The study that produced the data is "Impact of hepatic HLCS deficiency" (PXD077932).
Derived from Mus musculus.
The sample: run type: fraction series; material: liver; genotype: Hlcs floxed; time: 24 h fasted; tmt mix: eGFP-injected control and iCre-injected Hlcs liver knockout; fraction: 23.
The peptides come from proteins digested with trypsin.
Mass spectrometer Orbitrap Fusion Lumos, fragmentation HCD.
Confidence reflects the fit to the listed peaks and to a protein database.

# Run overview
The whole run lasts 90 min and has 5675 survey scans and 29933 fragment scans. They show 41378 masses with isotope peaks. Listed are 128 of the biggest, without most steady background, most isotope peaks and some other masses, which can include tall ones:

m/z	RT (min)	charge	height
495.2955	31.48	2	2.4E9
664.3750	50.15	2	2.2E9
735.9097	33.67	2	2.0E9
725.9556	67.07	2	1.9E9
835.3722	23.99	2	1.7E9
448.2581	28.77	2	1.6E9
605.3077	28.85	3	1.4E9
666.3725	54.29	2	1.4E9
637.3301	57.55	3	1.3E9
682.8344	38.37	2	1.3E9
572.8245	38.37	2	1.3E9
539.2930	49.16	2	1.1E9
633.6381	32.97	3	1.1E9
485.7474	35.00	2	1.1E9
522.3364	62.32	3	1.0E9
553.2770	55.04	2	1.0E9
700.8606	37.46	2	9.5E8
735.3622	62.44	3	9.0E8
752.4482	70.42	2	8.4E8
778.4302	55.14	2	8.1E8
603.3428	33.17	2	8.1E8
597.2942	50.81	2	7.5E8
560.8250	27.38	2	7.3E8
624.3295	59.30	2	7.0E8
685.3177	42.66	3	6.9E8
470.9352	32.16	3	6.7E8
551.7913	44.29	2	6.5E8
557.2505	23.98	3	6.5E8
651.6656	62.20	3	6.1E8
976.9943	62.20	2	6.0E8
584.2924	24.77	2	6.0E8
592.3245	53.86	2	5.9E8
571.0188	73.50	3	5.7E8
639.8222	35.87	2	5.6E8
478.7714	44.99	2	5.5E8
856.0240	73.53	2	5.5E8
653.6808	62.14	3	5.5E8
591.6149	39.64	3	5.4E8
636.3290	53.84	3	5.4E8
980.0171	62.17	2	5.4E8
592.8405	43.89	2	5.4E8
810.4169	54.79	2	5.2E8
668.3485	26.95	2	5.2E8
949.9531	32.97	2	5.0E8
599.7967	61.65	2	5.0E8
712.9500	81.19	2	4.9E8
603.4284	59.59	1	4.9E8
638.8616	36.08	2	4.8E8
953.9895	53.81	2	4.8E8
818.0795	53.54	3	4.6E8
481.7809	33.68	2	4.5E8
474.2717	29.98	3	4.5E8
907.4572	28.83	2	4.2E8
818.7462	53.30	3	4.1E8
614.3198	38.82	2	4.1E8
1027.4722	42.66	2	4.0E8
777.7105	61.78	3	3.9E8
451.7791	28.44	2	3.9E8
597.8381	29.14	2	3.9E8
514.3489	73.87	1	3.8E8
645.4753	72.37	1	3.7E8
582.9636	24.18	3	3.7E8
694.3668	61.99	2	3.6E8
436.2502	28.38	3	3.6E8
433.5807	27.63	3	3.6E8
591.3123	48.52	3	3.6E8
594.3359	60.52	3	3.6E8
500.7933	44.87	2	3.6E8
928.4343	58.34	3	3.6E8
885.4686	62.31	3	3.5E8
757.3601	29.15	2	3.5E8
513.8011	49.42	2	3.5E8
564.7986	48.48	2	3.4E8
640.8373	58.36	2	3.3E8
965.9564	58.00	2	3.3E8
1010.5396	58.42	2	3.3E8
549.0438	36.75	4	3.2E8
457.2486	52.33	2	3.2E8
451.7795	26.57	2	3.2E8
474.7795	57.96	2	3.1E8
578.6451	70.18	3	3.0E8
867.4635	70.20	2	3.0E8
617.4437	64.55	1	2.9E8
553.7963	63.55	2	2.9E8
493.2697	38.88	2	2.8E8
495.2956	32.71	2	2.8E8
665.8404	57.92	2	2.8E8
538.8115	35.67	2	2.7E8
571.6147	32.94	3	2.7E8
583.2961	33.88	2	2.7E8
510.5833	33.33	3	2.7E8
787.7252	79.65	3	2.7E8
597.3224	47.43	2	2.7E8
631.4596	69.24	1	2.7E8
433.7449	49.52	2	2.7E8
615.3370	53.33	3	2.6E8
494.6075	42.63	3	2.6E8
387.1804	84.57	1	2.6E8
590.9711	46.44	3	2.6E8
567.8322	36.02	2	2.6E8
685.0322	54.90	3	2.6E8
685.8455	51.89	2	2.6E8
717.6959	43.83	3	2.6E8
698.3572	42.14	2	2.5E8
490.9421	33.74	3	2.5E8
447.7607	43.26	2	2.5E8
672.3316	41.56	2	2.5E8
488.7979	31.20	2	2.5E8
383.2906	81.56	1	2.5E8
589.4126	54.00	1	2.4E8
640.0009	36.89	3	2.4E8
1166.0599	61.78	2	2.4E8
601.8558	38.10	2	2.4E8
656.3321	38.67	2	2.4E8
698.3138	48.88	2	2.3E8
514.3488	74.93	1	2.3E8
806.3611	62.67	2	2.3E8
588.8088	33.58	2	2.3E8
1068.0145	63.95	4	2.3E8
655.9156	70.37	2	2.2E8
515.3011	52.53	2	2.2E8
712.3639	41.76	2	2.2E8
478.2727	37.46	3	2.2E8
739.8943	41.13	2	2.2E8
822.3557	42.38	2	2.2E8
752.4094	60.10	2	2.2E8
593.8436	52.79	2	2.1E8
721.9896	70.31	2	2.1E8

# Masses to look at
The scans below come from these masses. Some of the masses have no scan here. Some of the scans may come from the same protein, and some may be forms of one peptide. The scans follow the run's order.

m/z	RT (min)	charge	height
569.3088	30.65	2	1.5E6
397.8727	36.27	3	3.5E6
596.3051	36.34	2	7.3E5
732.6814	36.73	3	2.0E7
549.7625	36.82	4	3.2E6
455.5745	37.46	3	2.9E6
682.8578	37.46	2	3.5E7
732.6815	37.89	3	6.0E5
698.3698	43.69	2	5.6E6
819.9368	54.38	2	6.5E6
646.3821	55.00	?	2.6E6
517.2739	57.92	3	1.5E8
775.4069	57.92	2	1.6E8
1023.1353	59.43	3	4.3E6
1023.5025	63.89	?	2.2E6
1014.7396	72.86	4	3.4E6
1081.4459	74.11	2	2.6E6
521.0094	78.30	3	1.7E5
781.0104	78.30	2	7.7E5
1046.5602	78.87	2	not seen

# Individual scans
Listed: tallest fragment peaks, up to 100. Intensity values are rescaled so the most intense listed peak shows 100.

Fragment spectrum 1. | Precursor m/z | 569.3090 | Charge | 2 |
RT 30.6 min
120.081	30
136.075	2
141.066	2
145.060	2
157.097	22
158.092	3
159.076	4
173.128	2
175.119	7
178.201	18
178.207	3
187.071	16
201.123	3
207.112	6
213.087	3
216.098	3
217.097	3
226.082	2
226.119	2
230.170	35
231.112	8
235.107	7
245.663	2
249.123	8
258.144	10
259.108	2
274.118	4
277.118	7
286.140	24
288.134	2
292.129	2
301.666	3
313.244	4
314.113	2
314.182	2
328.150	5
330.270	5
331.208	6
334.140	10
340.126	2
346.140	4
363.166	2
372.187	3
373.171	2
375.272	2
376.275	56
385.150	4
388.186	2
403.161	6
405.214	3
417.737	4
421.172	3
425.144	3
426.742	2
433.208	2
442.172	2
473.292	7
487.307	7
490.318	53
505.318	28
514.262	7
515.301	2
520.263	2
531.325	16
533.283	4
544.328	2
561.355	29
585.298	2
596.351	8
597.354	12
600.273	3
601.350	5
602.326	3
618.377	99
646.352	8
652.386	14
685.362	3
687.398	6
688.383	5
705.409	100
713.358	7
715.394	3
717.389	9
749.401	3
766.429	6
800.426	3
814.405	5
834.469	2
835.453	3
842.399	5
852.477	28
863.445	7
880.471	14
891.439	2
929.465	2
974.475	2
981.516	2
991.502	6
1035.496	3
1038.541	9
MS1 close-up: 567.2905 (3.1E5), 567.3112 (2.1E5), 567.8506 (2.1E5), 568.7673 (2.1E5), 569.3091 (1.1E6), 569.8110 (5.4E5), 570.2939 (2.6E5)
Proposed sequence: VGEFSGANK(tmt) 0.99
Source protein: Thioredoxin (Txn, P10639)
Annotation: 705.409 (y5) | 618.377 (y4) | 376.275 (y1) | 490.318 (y2) | 230.170 (cleaved tag) | 120.081 (imm. F) | 561.355 (y3) | 852.477 (y6) | 286.140 (b3) | 157.097 (b2) | 187.071 (internal GE) | 258.144 (a3) | 334.140 (internal GEF) | 1038.541 (y8) | 249.123 (internal EF-CO) | 277.118 (internal EF) | 473.292 (y2-NH3) | 235.107 (internal FS) | 687.398 (y5-H2O) | 207.112 (internal FS-CO) | 688.383 (y5-NH3) | 601.350 (y4-NH3) | 274.118 (internal FSG-H2O) | 159.076 (internal GE-CO) | 417.737 (y6-H2O 2+) | 405.214 (a4) | 421.172 (internal GEFS) | 217.097 (internal FS-H2O) | 835.453 (y6-NH3) | 216.098 (internal SGA) | 834.469 (y6-H2O) | 426.742 (y6 2+) | 363.166 (internal FSGA) | 433.208 (b4) | 292.129 (internal FSG) | 544.328 (y3-NH3) | 981.516 (y7) | 145.060 (internal SG) | 259.108 (internal EF-H2O)

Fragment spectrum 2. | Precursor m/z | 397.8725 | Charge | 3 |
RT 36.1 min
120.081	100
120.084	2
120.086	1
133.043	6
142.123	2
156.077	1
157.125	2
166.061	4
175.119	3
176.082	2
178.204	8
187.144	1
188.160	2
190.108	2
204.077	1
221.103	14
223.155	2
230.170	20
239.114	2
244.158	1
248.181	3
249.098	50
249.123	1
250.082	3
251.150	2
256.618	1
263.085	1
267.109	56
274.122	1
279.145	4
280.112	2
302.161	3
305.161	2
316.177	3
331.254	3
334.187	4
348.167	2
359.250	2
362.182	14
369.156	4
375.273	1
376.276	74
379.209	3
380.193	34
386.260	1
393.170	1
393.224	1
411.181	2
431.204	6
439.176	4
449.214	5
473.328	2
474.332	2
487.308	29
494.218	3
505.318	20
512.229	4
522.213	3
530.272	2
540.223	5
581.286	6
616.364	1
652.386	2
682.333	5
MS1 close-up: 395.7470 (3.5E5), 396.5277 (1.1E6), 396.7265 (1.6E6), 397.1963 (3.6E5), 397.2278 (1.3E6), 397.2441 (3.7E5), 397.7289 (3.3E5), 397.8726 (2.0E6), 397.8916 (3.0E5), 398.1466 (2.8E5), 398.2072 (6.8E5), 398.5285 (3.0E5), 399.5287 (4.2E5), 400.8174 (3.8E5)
Proposed sequence: EHIC(cam)FEK(tmt) 0.98
Source protein: Oxidoreductase NAD-binding domain-containing protein 1 (Oxnad1, Q8VE38)
Annotation: 120.081 (imm. F) | 376.276 (y1) | 267.109 (b2) | 249.098 (b2-H2O) | 380.193 (b3) | 487.308 (y2-H2O) | 505.318 (y2) | 230.170 (cleaved tag) | 362.182 (b3-H2O) | 133.043 (imm. C(cam)) | 540.223 (b4) | 512.229 (a4) | 522.213 (b4-H2O) | 239.114 (a2) | 251.150 (internal HI) | 411.181 (internal HIC(cam)) | 359.250 (y1-NH3) | 223.155 (internal HI-CO) | 652.386 (y3) | 244.158 (y2-H2O 2+) | 274.122 (internal IC(cam))

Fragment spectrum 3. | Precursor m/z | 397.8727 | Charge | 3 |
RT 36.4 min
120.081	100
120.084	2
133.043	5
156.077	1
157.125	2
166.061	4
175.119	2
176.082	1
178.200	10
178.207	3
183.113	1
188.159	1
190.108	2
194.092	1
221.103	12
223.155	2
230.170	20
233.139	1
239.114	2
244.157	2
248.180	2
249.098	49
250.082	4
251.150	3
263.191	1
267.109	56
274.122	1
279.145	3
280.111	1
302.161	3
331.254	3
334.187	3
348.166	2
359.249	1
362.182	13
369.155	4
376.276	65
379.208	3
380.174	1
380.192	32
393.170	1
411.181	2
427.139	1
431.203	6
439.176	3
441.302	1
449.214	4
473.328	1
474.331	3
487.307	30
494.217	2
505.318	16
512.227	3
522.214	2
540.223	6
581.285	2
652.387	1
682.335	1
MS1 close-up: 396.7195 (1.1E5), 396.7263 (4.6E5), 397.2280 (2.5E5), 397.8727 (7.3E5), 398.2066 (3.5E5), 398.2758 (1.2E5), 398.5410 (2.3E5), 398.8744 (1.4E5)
The same precursor as scan 2 and at about the same time. Shared peaks include scan 2's b2, b3, b4, y1, y2 and y3.
Proposed sequence: EHIC(cam)FEK(tmt) 0.98
Source protein: Oxidoreductase NAD-binding domain-containing protein 1 (Oxnad1, Q8VE38)
Annotation: 120.081 (imm. F) | 376.276 (y1) | 267.109 (b2) | 249.098 (b2-H2O) | 380.192 (b3) | 487.307 (y2-H2O) | 230.170 (cleaved tag) | 505.318 (y2) | 362.182 (b3-H2O) | 540.223 (b4) | 133.043 (imm. C(cam)) | 512.227 (a4) | 251.150 (internal HI) | 239.114 (a2) | 522.214 (b4-H2O) | 223.155 (internal HI-CO) | 411.181 (internal HIC(cam)) | 244.157 (y2-H2O 2+) | 652.387 (y3) | 359.249 (y1-NH3) | 274.122 (internal IC(cam))

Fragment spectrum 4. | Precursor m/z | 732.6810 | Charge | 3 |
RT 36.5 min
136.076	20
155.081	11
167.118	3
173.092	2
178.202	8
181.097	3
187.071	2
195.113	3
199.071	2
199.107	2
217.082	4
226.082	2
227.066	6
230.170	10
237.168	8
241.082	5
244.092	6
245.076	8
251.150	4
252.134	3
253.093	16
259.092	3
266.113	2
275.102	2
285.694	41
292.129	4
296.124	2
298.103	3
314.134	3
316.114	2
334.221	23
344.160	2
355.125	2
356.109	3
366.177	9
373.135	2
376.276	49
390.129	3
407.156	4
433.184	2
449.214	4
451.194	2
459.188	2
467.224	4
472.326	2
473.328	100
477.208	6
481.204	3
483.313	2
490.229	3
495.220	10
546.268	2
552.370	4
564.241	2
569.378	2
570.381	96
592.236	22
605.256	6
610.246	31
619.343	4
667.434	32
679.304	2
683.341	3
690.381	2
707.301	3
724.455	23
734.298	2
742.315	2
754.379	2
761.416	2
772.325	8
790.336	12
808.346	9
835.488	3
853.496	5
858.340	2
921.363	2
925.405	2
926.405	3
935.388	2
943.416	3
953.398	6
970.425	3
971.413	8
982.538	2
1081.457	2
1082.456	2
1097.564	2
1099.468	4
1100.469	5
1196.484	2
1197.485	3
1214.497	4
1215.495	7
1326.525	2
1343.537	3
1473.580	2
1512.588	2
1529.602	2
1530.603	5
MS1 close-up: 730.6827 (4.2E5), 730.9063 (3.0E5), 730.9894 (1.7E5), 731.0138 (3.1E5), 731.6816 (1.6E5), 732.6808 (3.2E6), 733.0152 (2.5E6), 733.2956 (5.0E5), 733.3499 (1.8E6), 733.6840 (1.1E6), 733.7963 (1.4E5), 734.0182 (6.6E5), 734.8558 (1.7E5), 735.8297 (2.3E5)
Proposed sequence: EDIHDPTYQDEEGPPPK(tmt) 0.99
Source protein: Acyl-CoA desaturase 1 (Scd1, P13516)
Annotation: 473.328 (y2) | 570.381 (y3) | 376.276 (y1) | 285.694 (y3 2+) | 667.434 (y4) | 610.246 (b5) | 724.455 (y5) | 334.221 (y4 2+) | 592.236 (b5-H2O) | 136.076 (imm. Y) | 253.093 (internal HD) | 790.336 (b7-H2O) | 155.081 (internal GP) | 495.220 (b4) | 230.170 (cleaved tag) | 366.177 (internal DIH) | 808.346 (b7) | 971.413 (b8) | 245.076 (b2) | 237.168 (y2 2+) | 477.208 (b4-H2O) | 227.066 (b2-H2O) | 605.256 (internal PTYQD) | 244.092 (internal QD) | 953.398 (b8-H2O) | 241.082 (internal EE-H2O) | 853.496 (y6) | 1100.469 (b9 iso1) | 292.129 (internal YQ) | 552.370 (y3-H2O) | 217.082 (a2) | 1099.468 (b9) | 1214.497 (b10) | 407.156 (internal YQD) | 251.150 (internal IH) | 467.224 (a4) | 835.488 (y6-H2O) | 252.134 (internal GPP) | 195.113 (internal PP) | 181.097 (internal PT-H2O) | 1343.537 (b11) | 490.229 (internal PTYQ) | 481.204 (internal DIHD) | 314.134 (internal DPT) | 298.103 (internal EEG-H2O) | 943.416 (a8) | 707.301 (b6) | 259.092 (internal EE) | 167.118 (internal PP-CO) | 1082.456 (b9-H2O iso1) | 1512.588 (b13-NH3) | 1529.602 (b13) | 1097.564 (y8) | 1081.457 (b9-H2O) | 355.125 (internal QDE-H2O) | 734.298 (internal PTYQDE) | 187.071 (internal EG) | 373.135 (internal QDE) | 1196.484 (b10-H2O) | 199.107 (internal PT) | 451.194 (internal HDPT) | 296.124 (internal DPT-H2O) | 679.304 (a6) | 316.114 (internal EEG) | 982.538 (y7)

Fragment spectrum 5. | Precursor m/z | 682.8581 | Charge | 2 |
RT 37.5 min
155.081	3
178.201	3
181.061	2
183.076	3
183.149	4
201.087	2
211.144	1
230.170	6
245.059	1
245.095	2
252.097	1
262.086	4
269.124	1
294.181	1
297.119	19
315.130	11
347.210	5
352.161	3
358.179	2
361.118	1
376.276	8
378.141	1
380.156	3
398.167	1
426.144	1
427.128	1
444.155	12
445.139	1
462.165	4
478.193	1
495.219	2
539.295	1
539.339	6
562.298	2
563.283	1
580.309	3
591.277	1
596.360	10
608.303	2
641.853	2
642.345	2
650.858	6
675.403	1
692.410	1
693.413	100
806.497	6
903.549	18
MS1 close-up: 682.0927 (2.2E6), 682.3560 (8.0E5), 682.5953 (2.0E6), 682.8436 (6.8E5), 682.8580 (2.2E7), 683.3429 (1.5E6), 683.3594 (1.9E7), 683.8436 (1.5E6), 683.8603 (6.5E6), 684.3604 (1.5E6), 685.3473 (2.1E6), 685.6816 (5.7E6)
Proposed sequence: EANM(ox)PLPGYK(tmt) 0.99
Source protein: Plastin-3 (Pls3, Q99K51)
Annotation: 693.413 (y4) | 297.119 (b3-H2O) | 903.549 (y6) | 444.155 (b4-H2O) | 315.130 (b3) | 596.360 (y3) | 376.276 (y1) | 650.858 (prec-CH4SO 2+) | 230.170 (cleaved tag) | 539.339 (y2) | 806.497 (y5) | 262.086 (internal NM(ox)) | 462.165 (b4) | 183.149 (internal PL-CO) | 183.076 (b2-H2O) | 155.081 (internal PG) | 608.303 (b6-CH4SO) | 495.219 (b5-CH4SO) | 245.095 (internal M(ox)P) | 358.179 (internal M(ox)PL) | 201.087 (b2) | 211.144 (internal PL) | 445.139 (b4-NH3) | 675.403 (y4-H2O) | 398.167 (b4-CH4SO)

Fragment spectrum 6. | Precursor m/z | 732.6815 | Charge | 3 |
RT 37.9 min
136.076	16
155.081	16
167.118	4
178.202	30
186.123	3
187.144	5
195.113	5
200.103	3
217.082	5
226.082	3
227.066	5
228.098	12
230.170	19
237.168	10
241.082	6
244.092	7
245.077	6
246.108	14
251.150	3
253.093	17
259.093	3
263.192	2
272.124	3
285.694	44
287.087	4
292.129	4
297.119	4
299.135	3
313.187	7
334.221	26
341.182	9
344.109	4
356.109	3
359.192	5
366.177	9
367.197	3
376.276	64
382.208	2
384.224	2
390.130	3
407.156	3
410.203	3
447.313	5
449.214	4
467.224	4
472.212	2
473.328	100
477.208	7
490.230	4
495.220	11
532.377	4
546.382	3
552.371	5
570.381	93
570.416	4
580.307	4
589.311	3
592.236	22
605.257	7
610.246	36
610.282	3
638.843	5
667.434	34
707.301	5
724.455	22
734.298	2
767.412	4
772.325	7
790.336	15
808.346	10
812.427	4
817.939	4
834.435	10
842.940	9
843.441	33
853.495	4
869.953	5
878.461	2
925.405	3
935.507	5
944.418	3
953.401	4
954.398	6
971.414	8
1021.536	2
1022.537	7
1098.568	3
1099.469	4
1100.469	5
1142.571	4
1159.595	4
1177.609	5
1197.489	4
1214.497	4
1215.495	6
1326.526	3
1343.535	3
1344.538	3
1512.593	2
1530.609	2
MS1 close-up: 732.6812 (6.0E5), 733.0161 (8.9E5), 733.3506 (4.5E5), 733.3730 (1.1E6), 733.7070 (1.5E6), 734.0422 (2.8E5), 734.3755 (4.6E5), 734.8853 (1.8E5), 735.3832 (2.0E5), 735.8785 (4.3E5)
The same precursor as scan 4. Recurring here: scan 4's y2, y2 2+, y3, y3 2+, y4, y4 2+, y5 and y6.
Proposed sequence: EDIHDPTYQDEEGPPPK(tmt) 0.99
Source protein: Acyl-CoA desaturase 1 (Scd1, P13516)
Annotation: 473.328 (y2) | 570.381 (y3) | 376.276 (y1) | 285.694 (y3 2+) | 610.246 (b5) | 667.434 (y4) | 334.221 (y4 2+) | 592.236 (b5-H2O) | 724.455 (y5) | 230.170 (cleaved tag) | 253.093 (internal HD) | 136.076 (imm. Y) | 155.081 (internal GP) | 790.336 (b7-H2O) | 495.220 (b4) | 808.346 (b7) | 237.168 (y2 2+) | 366.177 (internal DIH) | 971.414 (b8) | 605.257 (internal PTYQD) | 477.208 (b4-H2O) | 244.092 (internal QD) | 245.077 (b2) | 241.082 (internal EE-H2O) | 1215.495 (b10 iso1) | 217.082 (a2) | 227.066 (b2-H2O) | 1100.469 (b9 iso1) | 552.371 (y3-H2O) | 195.113 (internal PP) | 707.301 (b6) | 953.401 (b8-H2O) | 467.224 (a4) | 292.129 (internal YQ) | 853.495 (y6) | 1214.497 (b10) | 167.118 (internal PP-CO) | 1099.469 (b9) | 490.230 (internal PTYQ) | 251.150 (internal IH) | 1344.538 (b11 iso1) | 259.093 (internal EE) | 1343.535 (b11) | 407.156 (internal YQD) | 734.298 (internal PTYQDE)

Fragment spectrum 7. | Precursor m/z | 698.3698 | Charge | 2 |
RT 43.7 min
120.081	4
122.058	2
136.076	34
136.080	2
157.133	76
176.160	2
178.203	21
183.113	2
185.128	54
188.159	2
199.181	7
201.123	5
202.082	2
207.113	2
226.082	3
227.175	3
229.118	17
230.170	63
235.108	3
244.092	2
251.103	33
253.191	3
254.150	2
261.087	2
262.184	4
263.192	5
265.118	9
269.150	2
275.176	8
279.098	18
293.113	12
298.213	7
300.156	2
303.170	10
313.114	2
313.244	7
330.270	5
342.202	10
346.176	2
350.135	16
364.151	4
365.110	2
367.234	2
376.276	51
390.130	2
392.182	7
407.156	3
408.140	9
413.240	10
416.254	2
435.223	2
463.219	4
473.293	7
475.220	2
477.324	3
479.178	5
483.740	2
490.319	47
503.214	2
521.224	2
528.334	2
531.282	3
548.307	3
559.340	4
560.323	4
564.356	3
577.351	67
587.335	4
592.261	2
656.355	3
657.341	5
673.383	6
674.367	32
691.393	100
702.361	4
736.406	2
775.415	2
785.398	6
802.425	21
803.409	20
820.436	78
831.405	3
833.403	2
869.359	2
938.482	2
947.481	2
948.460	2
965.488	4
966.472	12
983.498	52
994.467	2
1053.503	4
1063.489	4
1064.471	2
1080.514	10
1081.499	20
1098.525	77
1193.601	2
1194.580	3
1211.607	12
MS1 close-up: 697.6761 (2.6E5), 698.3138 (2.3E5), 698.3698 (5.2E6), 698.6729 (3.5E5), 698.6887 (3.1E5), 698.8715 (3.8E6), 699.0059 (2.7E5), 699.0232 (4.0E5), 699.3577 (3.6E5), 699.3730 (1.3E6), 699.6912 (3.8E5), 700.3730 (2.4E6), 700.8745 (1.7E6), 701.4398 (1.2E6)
Proposed sequence: ALIDYENSNK(tmt) 0.99
Source protein: Sorting nexin-5 (Snx5, Q9D8U8)
Annotation: 691.393 (y4) | 820.436 (y5) | 1098.525 (y7) | 157.133 (a2) | 577.351 (y3) | 230.170 (cleaved tag) | 185.128 (b2) | 983.498 (y6) | 376.276 (y1) | 490.319 (y2) | 136.076 (imm. Y) | 251.103 (internal DY-CO) | 674.367 (y4-NH3) | 802.425 (y5-H2O) | 1081.499 (y7-NH3) | 803.409 (y5-NH3) | 279.098 (internal DY) | 229.118 (internal ID) | 1211.607 (y8) | 293.113 (internal YE) | 966.472 (y6-NH3) | 413.240 (b4) | 342.202 (internal LID) | 1080.514 (y7-H2O) | 265.118 (internal YE-CO) | 408.140 (internal DYE) | 473.293 (y2-NH3) | 392.182 (internal IDY) | 298.213 (b3) | 199.181 (internal LI-CO) | 673.383 (y4-H2O) | 201.123 (internal ID-CO) | 965.488 (y6-H2O) | 560.323 (y3-NH3) | 559.340 (y3-H2O) | 227.175 (internal LI) | 226.082 (internal EN-H2O) | 1194.580 (y8-NH3) | 407.156 (internal YEN) | 202.082 (internal NS) | 390.130 (internal DYE-H2O) | 1193.601 (y8-H2O) | 521.224 (internal IDYE) | 244.092 (internal EN) | 483.740 (y6-NH3 2+)

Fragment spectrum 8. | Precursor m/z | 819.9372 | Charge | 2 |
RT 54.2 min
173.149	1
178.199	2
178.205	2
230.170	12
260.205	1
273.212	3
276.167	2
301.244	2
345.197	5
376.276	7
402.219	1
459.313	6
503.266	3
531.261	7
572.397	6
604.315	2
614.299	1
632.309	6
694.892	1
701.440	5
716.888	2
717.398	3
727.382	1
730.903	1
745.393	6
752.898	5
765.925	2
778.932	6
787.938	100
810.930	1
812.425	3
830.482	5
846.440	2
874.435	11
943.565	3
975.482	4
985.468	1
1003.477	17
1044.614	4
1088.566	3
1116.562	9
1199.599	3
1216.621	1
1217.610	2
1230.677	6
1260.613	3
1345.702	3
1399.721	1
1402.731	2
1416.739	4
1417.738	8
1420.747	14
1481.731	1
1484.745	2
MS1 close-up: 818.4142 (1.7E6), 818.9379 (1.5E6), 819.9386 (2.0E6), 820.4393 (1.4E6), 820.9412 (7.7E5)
Proposed sequence: (tmt)-DGETLEELM(ox)K(tmt) 0.99
Source protein: Plastin-3 (Pls3, Q99K51)
Annotation: 787.938 (prec-CH4SO 2+) | 1003.477 (b7) | 230.170 (cleaved tag) | 874.435 (b6) | 1116.562 (b8) | 531.261 (b3) | 376.276 (y1) | 1230.677 (y9-CH4SO) | 745.393 (b5) | 459.313 (y2-CH4SO) | 632.309 (b4) | 572.397 (y3-CH4SO) | 701.440 (y4-CH4SO) | 345.197 (b1) | 830.482 (y5-CH4SO) | 1044.614 (y7-CH4SO) | 975.482 (a7) | 943.565 (y6-CH4SO) | 1088.566 (a8) | 1199.599 (b9-CH4SO) | 503.266 (a3) | 717.398 (a5) | 846.440 (a6) | 604.315 (a4) | 402.219 (b2) | 810.930 (prec-H2O 2+) | 727.382 (b5-H2O) | 985.468 (b7-H2O) | 614.299 (b4-H2O)

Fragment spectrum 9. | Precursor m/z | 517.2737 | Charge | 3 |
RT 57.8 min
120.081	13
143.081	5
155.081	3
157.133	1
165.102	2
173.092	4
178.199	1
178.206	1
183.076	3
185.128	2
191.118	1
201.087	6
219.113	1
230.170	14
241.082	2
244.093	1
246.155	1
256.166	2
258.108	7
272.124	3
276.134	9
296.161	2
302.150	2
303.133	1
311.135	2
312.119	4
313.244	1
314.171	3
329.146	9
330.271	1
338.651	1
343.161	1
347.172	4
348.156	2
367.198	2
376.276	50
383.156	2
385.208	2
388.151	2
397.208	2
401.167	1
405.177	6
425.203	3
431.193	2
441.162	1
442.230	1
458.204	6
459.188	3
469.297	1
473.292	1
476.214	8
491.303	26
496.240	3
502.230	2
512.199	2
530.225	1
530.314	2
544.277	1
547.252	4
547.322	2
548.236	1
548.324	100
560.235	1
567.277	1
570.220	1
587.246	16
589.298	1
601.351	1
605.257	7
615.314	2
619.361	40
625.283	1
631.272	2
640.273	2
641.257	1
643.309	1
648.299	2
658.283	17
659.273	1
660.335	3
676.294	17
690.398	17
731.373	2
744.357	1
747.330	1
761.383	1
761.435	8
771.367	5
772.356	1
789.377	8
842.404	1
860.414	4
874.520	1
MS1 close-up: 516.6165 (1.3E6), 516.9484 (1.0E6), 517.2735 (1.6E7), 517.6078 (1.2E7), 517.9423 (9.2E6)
Proposed sequence: EAFQEALAAAGDK(tmt) 0.99
Source protein: Thioredoxin (Txn, P10639)
Annotation: 548.324 (y3) | 376.276 (y1) | 619.361 (y4) | 491.303 (y2) | 690.398 (y5) | 658.283 (b6-H2O) | 676.294 (b6) | 587.246 (b5-H2O) | 230.170 (cleaved tag) | 120.081 (imm. F) | 276.134 (internal FQ) | 329.146 (internal QEA) | 761.435 (y6) | 789.377 (b7) | 476.214 (b4) | 605.257 (b5) | 258.108 (internal QE) | 405.177 (internal FQE) | 201.087 (b2) | 458.204 (b4-H2O) | 143.081 (internal AA) | 771.367 (b7-H2O) | 347.172 (internal AFQ) | 860.414 (b8) | 173.092 (a2) | 459.188 (b4-NH3) | 314.171 (internal EAL) | 183.076 (b2-H2O) | 185.128 (internal AL) | 311.135 (internal QEA-H2O) | 530.314 (y3-H2O) | 385.208 (internal EALA) | 256.166 (internal ALA) | 648.299 (a6) | 348.156 (b3) | 296.161 (internal EAL-H2O) | 761.383 (a7) | 659.273 (b6-NH3) | 842.404 (b8-H2O) | 246.155 (y2 2+) | 157.133 (internal AL-CO) | 219.113 (internal AF) | 442.230 (internal QEAL) | 874.520 (y7) | 473.292 (y2-H2O) | 244.093 (internal AGD) | 772.356 (b7-NH3) | 191.118 (internal AF-CO) | 601.351 (y4-H2O)

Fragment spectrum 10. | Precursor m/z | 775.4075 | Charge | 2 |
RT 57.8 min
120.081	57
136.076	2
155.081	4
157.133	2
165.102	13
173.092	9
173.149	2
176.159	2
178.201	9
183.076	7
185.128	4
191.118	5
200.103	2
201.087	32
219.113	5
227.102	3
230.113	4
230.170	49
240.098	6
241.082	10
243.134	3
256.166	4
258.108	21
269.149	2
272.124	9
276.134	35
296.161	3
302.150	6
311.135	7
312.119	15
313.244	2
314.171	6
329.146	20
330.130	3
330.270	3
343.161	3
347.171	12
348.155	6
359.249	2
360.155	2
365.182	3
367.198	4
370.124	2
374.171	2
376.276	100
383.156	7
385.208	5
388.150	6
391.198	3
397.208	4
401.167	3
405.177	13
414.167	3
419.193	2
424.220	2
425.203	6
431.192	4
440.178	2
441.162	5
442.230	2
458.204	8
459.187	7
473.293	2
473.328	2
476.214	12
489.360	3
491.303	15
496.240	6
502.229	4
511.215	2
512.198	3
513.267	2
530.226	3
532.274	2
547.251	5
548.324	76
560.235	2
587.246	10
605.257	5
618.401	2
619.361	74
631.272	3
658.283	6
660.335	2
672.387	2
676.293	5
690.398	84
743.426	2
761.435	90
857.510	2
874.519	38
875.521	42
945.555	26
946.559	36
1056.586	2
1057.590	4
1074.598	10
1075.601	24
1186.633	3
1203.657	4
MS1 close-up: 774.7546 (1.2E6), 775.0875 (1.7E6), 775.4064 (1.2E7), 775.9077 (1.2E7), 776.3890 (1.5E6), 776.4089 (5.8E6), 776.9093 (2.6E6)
Same neutral mass as scan 9, in a different charge state and at about the same time. Recurring here: that scan's b6, y1, y2, y3, y4, y5, y6 and y7.
Proposed sequence: EAFQEALAAAGDK(tmt) 0.99
Source protein: Thioredoxin (Txn, P10639)
Annotation: 376.276 (y1) | 761.435 (y6) | 690.398 (y5) | 548.324 (y3) | 619.361 (y4) | 120.081 (imm. F) | 230.170 (cleaved tag) | 874.519 (y7) | 276.134 (internal FQ) | 201.087 (b2) | 945.555 (y8) | 258.108 (internal QE) | 329.146 (internal QEA) | 491.303 (y2) | 405.177 (internal FQE) | 476.214 (b4) | 347.171 (internal AFQ) | 587.246 (b5-H2O) | 1074.598 (y9) | 173.092 (a2) | 458.204 (b4-H2O) | 183.076 (b2-H2O) | 311.135 (internal QEA-H2O) | 459.187 (b4-NH3) | 314.171 (internal EAL) | 240.098 (internal QE-H2O) | 348.155 (b3) | 658.283 (b6-H2O) | 191.118 (internal AF-CO) | 605.257 (b5) | 676.293 (b6) | 385.208 (internal EALA) | 219.113 (internal AF) | 256.166 (internal ALA) | 185.128 (internal AL) | 230.113 (internal QE-CO) | 296.161 (internal EAL-H2O) | 743.426 (y6-H2O) | 157.133 (internal AL-CO) | 672.387 (y5-H2O) | 359.249 (y1-NH3) | 473.293 (y2-H2O) | 1056.586 (y9-H2O) | 442.230 (internal QEAL) | 200.103 (internal AAG)

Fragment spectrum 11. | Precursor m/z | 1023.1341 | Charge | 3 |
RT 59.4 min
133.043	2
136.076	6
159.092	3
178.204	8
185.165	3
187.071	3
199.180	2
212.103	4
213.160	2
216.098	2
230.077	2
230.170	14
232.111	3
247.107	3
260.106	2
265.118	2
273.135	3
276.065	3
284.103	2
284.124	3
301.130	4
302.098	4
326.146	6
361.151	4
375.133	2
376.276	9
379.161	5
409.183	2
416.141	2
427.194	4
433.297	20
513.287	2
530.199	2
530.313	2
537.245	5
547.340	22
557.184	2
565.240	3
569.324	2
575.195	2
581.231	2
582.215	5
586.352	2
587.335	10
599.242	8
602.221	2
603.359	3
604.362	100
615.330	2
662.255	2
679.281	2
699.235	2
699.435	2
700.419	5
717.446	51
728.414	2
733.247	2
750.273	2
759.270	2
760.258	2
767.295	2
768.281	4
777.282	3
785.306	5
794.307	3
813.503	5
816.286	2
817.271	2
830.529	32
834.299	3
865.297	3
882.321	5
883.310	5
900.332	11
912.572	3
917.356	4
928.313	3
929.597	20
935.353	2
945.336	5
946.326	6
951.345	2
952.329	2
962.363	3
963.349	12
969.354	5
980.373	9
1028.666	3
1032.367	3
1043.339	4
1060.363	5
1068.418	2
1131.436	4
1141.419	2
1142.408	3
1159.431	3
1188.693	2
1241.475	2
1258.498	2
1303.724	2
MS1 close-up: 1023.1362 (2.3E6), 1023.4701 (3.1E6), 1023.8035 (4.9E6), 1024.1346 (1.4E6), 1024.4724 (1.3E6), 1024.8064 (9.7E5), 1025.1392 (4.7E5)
Proposed sequence: YTNWNDGEPNNTGDGEDC(cam)VVILGNGK(tmt) 0.99
Source protein: Mannose-binding protein C (Mbl2, P41317)
Annotation: 604.362 (y4) | 717.446 (y5) | 830.529 (y6) | 547.340 (y3) | 433.297 (y2) | 929.597 (y7) | 230.170 (cleaved tag) | 963.349 (b8-NH3) | 587.335 (y4-NH3) | 376.276 (y1) | 980.373 (b8) | 599.242 (internal PNNTGD) | 326.146 (internal PNN) | 136.076 (imm. Y) | 700.419 (y5-NH3) | 813.503 (y6-NH3) | 379.161 (b3) | 537.245 (a4) | 361.151 (b3-H2O) | 212.103 (internal PN) | 427.194 (internal PNNT) | 301.130 (internal NW) | 302.098 (internal DGE) | 834.299 (b7-NH3) | 1028.666 (y8) | 273.135 (internal NW-CO) | 962.363 (b8-H2O) | 777.282 (b6-NH3) | 912.572 (y7-NH3) | 185.165 (internal VI-CO) | 794.307 (b6) | 159.092 (imm. W) | 284.124 (internal GEP) | 232.111 (internal C(cam)V-CO) | 565.240 (b4) | 187.071 (internal GE) | 276.065 (internal DC(cam)) | 247.107 (b2-H2O) | 530.313 (y3-NH3) | 530.199 (internal NWND) | 265.118 (b2) | 216.098 (internal TN) | 679.281 (b5) | 586.352 (y4-H2O) | 662.255 (b5-NH3) | 375.133 (internal DC(cam)V) | 213.160 (internal VI) | 230.077 (internal ND) | 1188.693 (y9) | 416.141 (internal NDGE) | 260.106 (internal C(cam)V) | 133.043 (imm. C(cam)) | 1303.724 (y10)

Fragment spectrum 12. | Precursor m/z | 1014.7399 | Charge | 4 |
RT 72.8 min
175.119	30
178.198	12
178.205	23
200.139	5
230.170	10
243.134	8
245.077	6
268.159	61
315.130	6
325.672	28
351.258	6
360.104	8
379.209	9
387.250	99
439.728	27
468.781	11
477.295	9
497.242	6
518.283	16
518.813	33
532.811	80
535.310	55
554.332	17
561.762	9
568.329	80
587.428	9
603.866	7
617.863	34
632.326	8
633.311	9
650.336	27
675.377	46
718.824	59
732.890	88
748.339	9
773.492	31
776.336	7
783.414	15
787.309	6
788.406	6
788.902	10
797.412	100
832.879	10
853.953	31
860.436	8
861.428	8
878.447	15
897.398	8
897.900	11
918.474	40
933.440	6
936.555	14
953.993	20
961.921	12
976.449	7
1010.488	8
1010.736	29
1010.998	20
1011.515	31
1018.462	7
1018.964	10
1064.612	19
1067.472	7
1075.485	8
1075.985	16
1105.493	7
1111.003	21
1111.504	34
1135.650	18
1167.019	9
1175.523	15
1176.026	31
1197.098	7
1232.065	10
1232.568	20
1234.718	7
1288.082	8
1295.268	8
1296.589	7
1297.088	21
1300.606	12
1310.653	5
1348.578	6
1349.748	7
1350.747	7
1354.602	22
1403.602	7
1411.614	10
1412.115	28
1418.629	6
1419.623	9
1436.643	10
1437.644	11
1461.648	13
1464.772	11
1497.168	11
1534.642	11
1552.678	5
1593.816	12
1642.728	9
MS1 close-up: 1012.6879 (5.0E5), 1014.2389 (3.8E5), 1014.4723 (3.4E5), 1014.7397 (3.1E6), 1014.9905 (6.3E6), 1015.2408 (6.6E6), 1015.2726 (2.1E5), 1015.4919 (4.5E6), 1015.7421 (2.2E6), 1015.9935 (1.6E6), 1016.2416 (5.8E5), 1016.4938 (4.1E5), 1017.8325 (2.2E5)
Proposed sequence: (tmt)-K(tmt)ADYQAVDDEIEANIEEIDANEEDIDDGFRR 0.99
Source protein: Calpain-2 catalytic subunit (Capn2, O08529)
Annotation: 797.412 (b10 2+) | 387.250 (b3 2+) | 732.890 (b9 2+) | 568.329 (b6 2+) | 532.811 (b5 2+) | 268.159 (y4 2+) | 718.824 (y12 2+) | 535.310 (y4) | 675.377 (b8 2+) | 918.474 (b12 2+) | 1111.504 (y19 2+ iso1) | 617.863 (b7 2+) | 1176.026 (y20 2+ iso1) | 853.953 (b11 2+) | 773.492 (b3) | 175.119 (y1) | 1010.736 (prec-NH3 4+ iso1) | 325.672 (y5 2+) | 1412.115 (y24 2+ iso1) | 650.336 (y5) | 439.728 (y7 2+) | 1111.003 (y19 2+) | 1297.088 (y22 2+ iso1) | 953.993 (b13 2+) | 1232.568 (y21 2+ iso1) | 1064.612 (b5) | 1135.650 (b6) | 1075.985 (y18 2+ iso1) | 518.283 (y4-NH3) | 878.447 (y7) | 1175.523 (y20 2+) | 936.555 (b4) | 961.921 (y16 2+) | 1593.816 (b10) | 468.781 (b4 2+) | 1437.644 (y12 iso1) | 1464.772 (b9) | 897.900 (y15 2+ iso1) | 1534.642 (y13-NH3) | 1232.065 (y21 2+) | 832.879 (y14 2+) | 1436.643 (y12) | 1411.614 (y24 2+) | 788.902 (b10-NH3 2+) | 230.170 (cleaved tag) | 1018.964 (y17 2+ iso1) | 587.428 (b1) | 1167.019 (y20-NH3 2+) | 1419.623 (y12-NH3) | 633.311 (y5-NH3) | 561.762 (y9 2+) | 748.339 (y6-NH3) | 861.428 (y7-NH3) | 897.398 (y15 2+) | 360.104 (internal DDE) | 1010.488 (prec-NH3 4+) | 632.326 (y5-H2O) | 1288.082 (y22-NH3 2+) | 243.134 (internal EI) | 1075.485 (y18 2+) | 860.436 (y7-H2O) | 776.336 (y13 2+) | 1105.493 (y9-NH3) | 1296.589 (y22 2+) | 1234.718 (b7) | 976.449 (y8-NH3) | 1350.747 (b8 iso1) | 1018.462 (y17 2+) | 1349.748 (b8) | 1418.629 (y12-H2O) | 1348.578 (y11-NH3) | 245.077 (internal DE) | 315.130 (internal EAN) | 788.406 (b10-H2O 2+) | 497.242 (y8 2+) | 1310.653 (b19 2+)

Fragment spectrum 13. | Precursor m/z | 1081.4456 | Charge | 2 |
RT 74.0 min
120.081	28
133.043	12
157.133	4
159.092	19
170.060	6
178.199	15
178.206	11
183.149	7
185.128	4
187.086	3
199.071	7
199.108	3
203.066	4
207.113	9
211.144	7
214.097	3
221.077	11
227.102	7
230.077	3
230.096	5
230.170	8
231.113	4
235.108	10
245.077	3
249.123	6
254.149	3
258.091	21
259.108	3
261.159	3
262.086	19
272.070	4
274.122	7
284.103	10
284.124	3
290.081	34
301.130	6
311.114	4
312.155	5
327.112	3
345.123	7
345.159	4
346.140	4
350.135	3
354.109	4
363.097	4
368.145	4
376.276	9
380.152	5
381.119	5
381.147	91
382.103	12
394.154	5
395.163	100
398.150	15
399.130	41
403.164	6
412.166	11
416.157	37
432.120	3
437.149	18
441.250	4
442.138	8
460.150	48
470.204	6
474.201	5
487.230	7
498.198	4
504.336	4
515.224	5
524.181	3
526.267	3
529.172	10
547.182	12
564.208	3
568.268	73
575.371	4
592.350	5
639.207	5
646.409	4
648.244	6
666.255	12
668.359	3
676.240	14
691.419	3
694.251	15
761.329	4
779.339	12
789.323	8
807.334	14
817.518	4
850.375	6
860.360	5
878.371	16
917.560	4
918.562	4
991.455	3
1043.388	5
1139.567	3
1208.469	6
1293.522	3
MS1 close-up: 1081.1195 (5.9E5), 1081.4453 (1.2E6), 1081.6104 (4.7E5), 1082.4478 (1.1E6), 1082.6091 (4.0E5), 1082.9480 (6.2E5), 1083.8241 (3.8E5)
Proposed sequence: WNDVPC(cam)SDSFLAIC(cam)EFSD 0.80 or other 0.20
Source protein: Mannose-binding protein C (Mbl2, P41317), if the peptide is right
Annotation: 399.130 (b3-NH3) | 416.157 (b3) | 120.081 (imm. F) | 159.092 (imm. W) | 398.150 (b3-H2O) | 133.043 (imm. C(cam)) | 221.077 (y2) | 284.103 (b2-NH3) | 487.230 (a4) | 301.130 (b2) | 1208.469 (b10) | 515.224 (b4) | 639.207 (y5-H2O) | 1043.388 (b9-H2O) | 498.198 (b4-NH3) | 203.066 (y2-H2O) | 368.145 (y3) | 350.135 (y3-H2O)

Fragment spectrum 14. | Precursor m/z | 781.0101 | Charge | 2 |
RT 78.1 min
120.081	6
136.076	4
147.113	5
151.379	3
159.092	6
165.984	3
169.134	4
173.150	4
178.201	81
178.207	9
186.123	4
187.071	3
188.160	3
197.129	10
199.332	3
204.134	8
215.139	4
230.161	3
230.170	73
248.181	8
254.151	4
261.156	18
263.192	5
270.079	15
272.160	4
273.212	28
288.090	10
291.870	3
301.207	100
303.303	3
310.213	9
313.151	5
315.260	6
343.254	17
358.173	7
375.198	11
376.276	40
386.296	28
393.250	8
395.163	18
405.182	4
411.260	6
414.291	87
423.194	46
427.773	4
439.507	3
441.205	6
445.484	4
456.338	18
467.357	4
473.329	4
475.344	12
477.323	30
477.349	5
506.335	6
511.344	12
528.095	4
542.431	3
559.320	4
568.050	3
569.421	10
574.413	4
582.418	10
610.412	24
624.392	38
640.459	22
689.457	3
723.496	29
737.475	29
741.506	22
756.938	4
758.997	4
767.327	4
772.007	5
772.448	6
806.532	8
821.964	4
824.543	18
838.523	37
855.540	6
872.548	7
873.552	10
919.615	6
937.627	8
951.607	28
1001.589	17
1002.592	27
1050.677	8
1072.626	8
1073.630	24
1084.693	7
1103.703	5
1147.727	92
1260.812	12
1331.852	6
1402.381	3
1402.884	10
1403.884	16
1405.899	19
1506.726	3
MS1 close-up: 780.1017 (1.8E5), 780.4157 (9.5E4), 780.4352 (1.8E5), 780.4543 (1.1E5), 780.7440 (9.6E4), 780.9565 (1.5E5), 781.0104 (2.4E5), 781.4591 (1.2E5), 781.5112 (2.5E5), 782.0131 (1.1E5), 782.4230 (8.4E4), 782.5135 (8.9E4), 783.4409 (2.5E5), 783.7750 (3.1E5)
Proposed sequence: (tmt)-ALPVLTLFTK(tmt) 0.99
Source protein: Glutaredoxin-like protein C5orf63 homolog (Q9CWB7)
Annotation: 301.207 (b1) | 1147.727 (y8) | 414.291 (b2) | 230.170 (cleaved tag) | 376.276 (y1) | 624.392 (y3) | 838.523 (y5) | 477.323 (y2) | 737.475 (y4) | 723.496 (b5) | 951.607 (y6) | 386.296 (a2) | 273.212 (a1) | 610.412 (b4) | 824.543 (b6) | 1260.812 (y9) | 511.344 (b3) | 197.129 (internal PV) | 582.418 (a4) | 310.213 (internal LPV) | 937.627 (b7) | 1050.677 (y7) | 806.532 (b6-H2O) | 1084.693 (b8) | 411.260 (internal PVLT) | 120.081 (imm. F) | 919.615 (b7-H2O) | 772.007 (prec-H2O 2+) | 169.134 (internal PV-CO) | 215.139 (internal LT)

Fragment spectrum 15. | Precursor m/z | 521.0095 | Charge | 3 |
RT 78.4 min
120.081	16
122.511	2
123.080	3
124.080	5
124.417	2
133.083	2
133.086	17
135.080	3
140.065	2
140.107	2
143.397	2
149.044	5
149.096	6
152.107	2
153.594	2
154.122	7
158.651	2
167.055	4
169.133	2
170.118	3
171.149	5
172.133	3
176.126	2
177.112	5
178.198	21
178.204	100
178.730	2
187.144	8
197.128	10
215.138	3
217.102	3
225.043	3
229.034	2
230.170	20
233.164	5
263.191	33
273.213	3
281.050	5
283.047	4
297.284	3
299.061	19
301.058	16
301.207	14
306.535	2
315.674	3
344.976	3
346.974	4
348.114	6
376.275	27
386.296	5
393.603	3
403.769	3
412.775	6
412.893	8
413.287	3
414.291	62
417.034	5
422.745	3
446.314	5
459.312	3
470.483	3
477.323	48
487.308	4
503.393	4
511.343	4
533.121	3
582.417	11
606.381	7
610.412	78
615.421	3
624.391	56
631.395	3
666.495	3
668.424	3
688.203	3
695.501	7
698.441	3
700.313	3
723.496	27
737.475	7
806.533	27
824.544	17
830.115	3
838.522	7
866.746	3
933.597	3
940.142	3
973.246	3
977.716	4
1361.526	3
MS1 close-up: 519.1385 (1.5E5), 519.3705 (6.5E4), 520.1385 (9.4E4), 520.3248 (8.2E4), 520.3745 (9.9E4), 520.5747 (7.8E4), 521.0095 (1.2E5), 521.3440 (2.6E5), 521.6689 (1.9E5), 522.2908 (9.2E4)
The same neutral mass as scan 14, at another charge and at about the same time. Recurring here: scan 14's b4, b5, b6, y1, y2, y3, y4 and y5.
Proposed sequence: (tmt)-ALPVLTLFTK(tmt) 0.99
Source protein: Glutaredoxin-like protein C5orf63 homolog (Q9CWB7)
Annotation: 610.412 (b4) | 414.291 (b2) | 624.391 (y3) | 477.323 (y2) | 376.275 (y1) | 723.496 (b5) | 806.533 (b6-H2O) | 230.170 (cleaved tag) | 824.544 (b6) | 120.081 (imm. F) | 301.207 (b1) | 582.417 (a4) | 197.128 (internal PV) | 187.144 (internal LT-CO) | 838.522 (y5) | 737.475 (y4) | 606.381 (y3-H2O) | 695.501 (a5) | 386.296 (a2) | 511.343 (b3) | 933.597 (y6-H2O) | 215.138 (internal LT) | 273.213 (a1) | 459.312 (y2-H2O) | 169.133 (internal PV-CO)

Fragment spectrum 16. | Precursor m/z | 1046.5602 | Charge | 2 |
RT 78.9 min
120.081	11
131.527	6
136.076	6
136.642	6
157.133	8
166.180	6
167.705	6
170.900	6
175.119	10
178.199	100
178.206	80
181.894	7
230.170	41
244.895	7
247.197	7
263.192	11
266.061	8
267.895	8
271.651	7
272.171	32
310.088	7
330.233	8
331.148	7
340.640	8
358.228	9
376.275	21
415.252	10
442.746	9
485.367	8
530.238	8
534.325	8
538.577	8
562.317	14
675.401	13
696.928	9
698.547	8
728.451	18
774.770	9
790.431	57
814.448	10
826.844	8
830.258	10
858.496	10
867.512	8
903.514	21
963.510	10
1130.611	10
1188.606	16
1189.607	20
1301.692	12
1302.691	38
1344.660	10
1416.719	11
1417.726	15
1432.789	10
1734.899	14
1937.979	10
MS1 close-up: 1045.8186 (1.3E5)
Proposed sequence: no confident match

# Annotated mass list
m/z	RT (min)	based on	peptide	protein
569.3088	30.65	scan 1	VGEFSGANK(tmt)	Txn
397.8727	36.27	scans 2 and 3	EHIC(cam)FEK(tmt)	Oxnad1
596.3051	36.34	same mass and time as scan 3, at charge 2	EHIC(cam)FEK(tmt)	Oxnad1
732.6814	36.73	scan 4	EDIHDPTYQDEEGPPPK(tmt)	Scd1
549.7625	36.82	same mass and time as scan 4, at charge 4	EDIHDPTYQDEEGPPPK(tmt)	Scd1
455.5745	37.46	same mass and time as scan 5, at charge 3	EANM(ox)PLPGYK(tmt)	Pls3
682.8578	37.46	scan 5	EANM(ox)PLPGYK(tmt)	Pls3
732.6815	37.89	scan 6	EDIHDPTYQDEEGPPPK(tmt)	Scd1
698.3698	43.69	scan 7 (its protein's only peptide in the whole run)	ALIDYENSNK(tmt)	Snx5 (rests on one peptide)
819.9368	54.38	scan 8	(tmt)-DGETLEELM(ox)K(tmt)	Pls3
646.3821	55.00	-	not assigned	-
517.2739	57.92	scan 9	EAFQEALAAAGDK(tmt)	Txn
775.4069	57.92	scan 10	EAFQEALAAAGDK(tmt)	Txn
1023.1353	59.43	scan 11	YTNWNDGEPNNTGDGEDC(cam)VVILGNGK(tmt)	Mbl2
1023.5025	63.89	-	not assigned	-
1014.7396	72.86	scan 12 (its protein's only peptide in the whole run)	(tmt)-K(tmt)ADYQAVDDEIEANIEEIDANEEDIDDGFRR	Capn2 (rests on one peptide)
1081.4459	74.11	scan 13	WNDVPC(cam)SDSFLAIC(cam)EFSD (uncertain)	Mbl2, if the peptide is right
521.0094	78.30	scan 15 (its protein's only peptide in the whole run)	(tmt)-ALPVLTLFTK(tmt)	Glutaredoxin-like protein C5orf63 homolog (Q9CWB7) (rests on one peptide)
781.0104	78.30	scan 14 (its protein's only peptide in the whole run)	(tmt)-ALPVLTLFTK(tmt)	Glutaredoxin-like protein C5orf63 homolog (Q9CWB7) (rests on one peptide)
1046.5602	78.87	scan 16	not assigned	-

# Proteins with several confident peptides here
- Scans 1, 9 and 10: 2 peptides of Thioredoxin (Txn, P10639). These scans cover residues 9-21 and 86-94 of its 105 residues.
- Scans 5 and 8: 2 peptides of Plastin-3 (Pls3, Q99K51). These scans cover residues 43-52 and 257-266 of its 630 residues.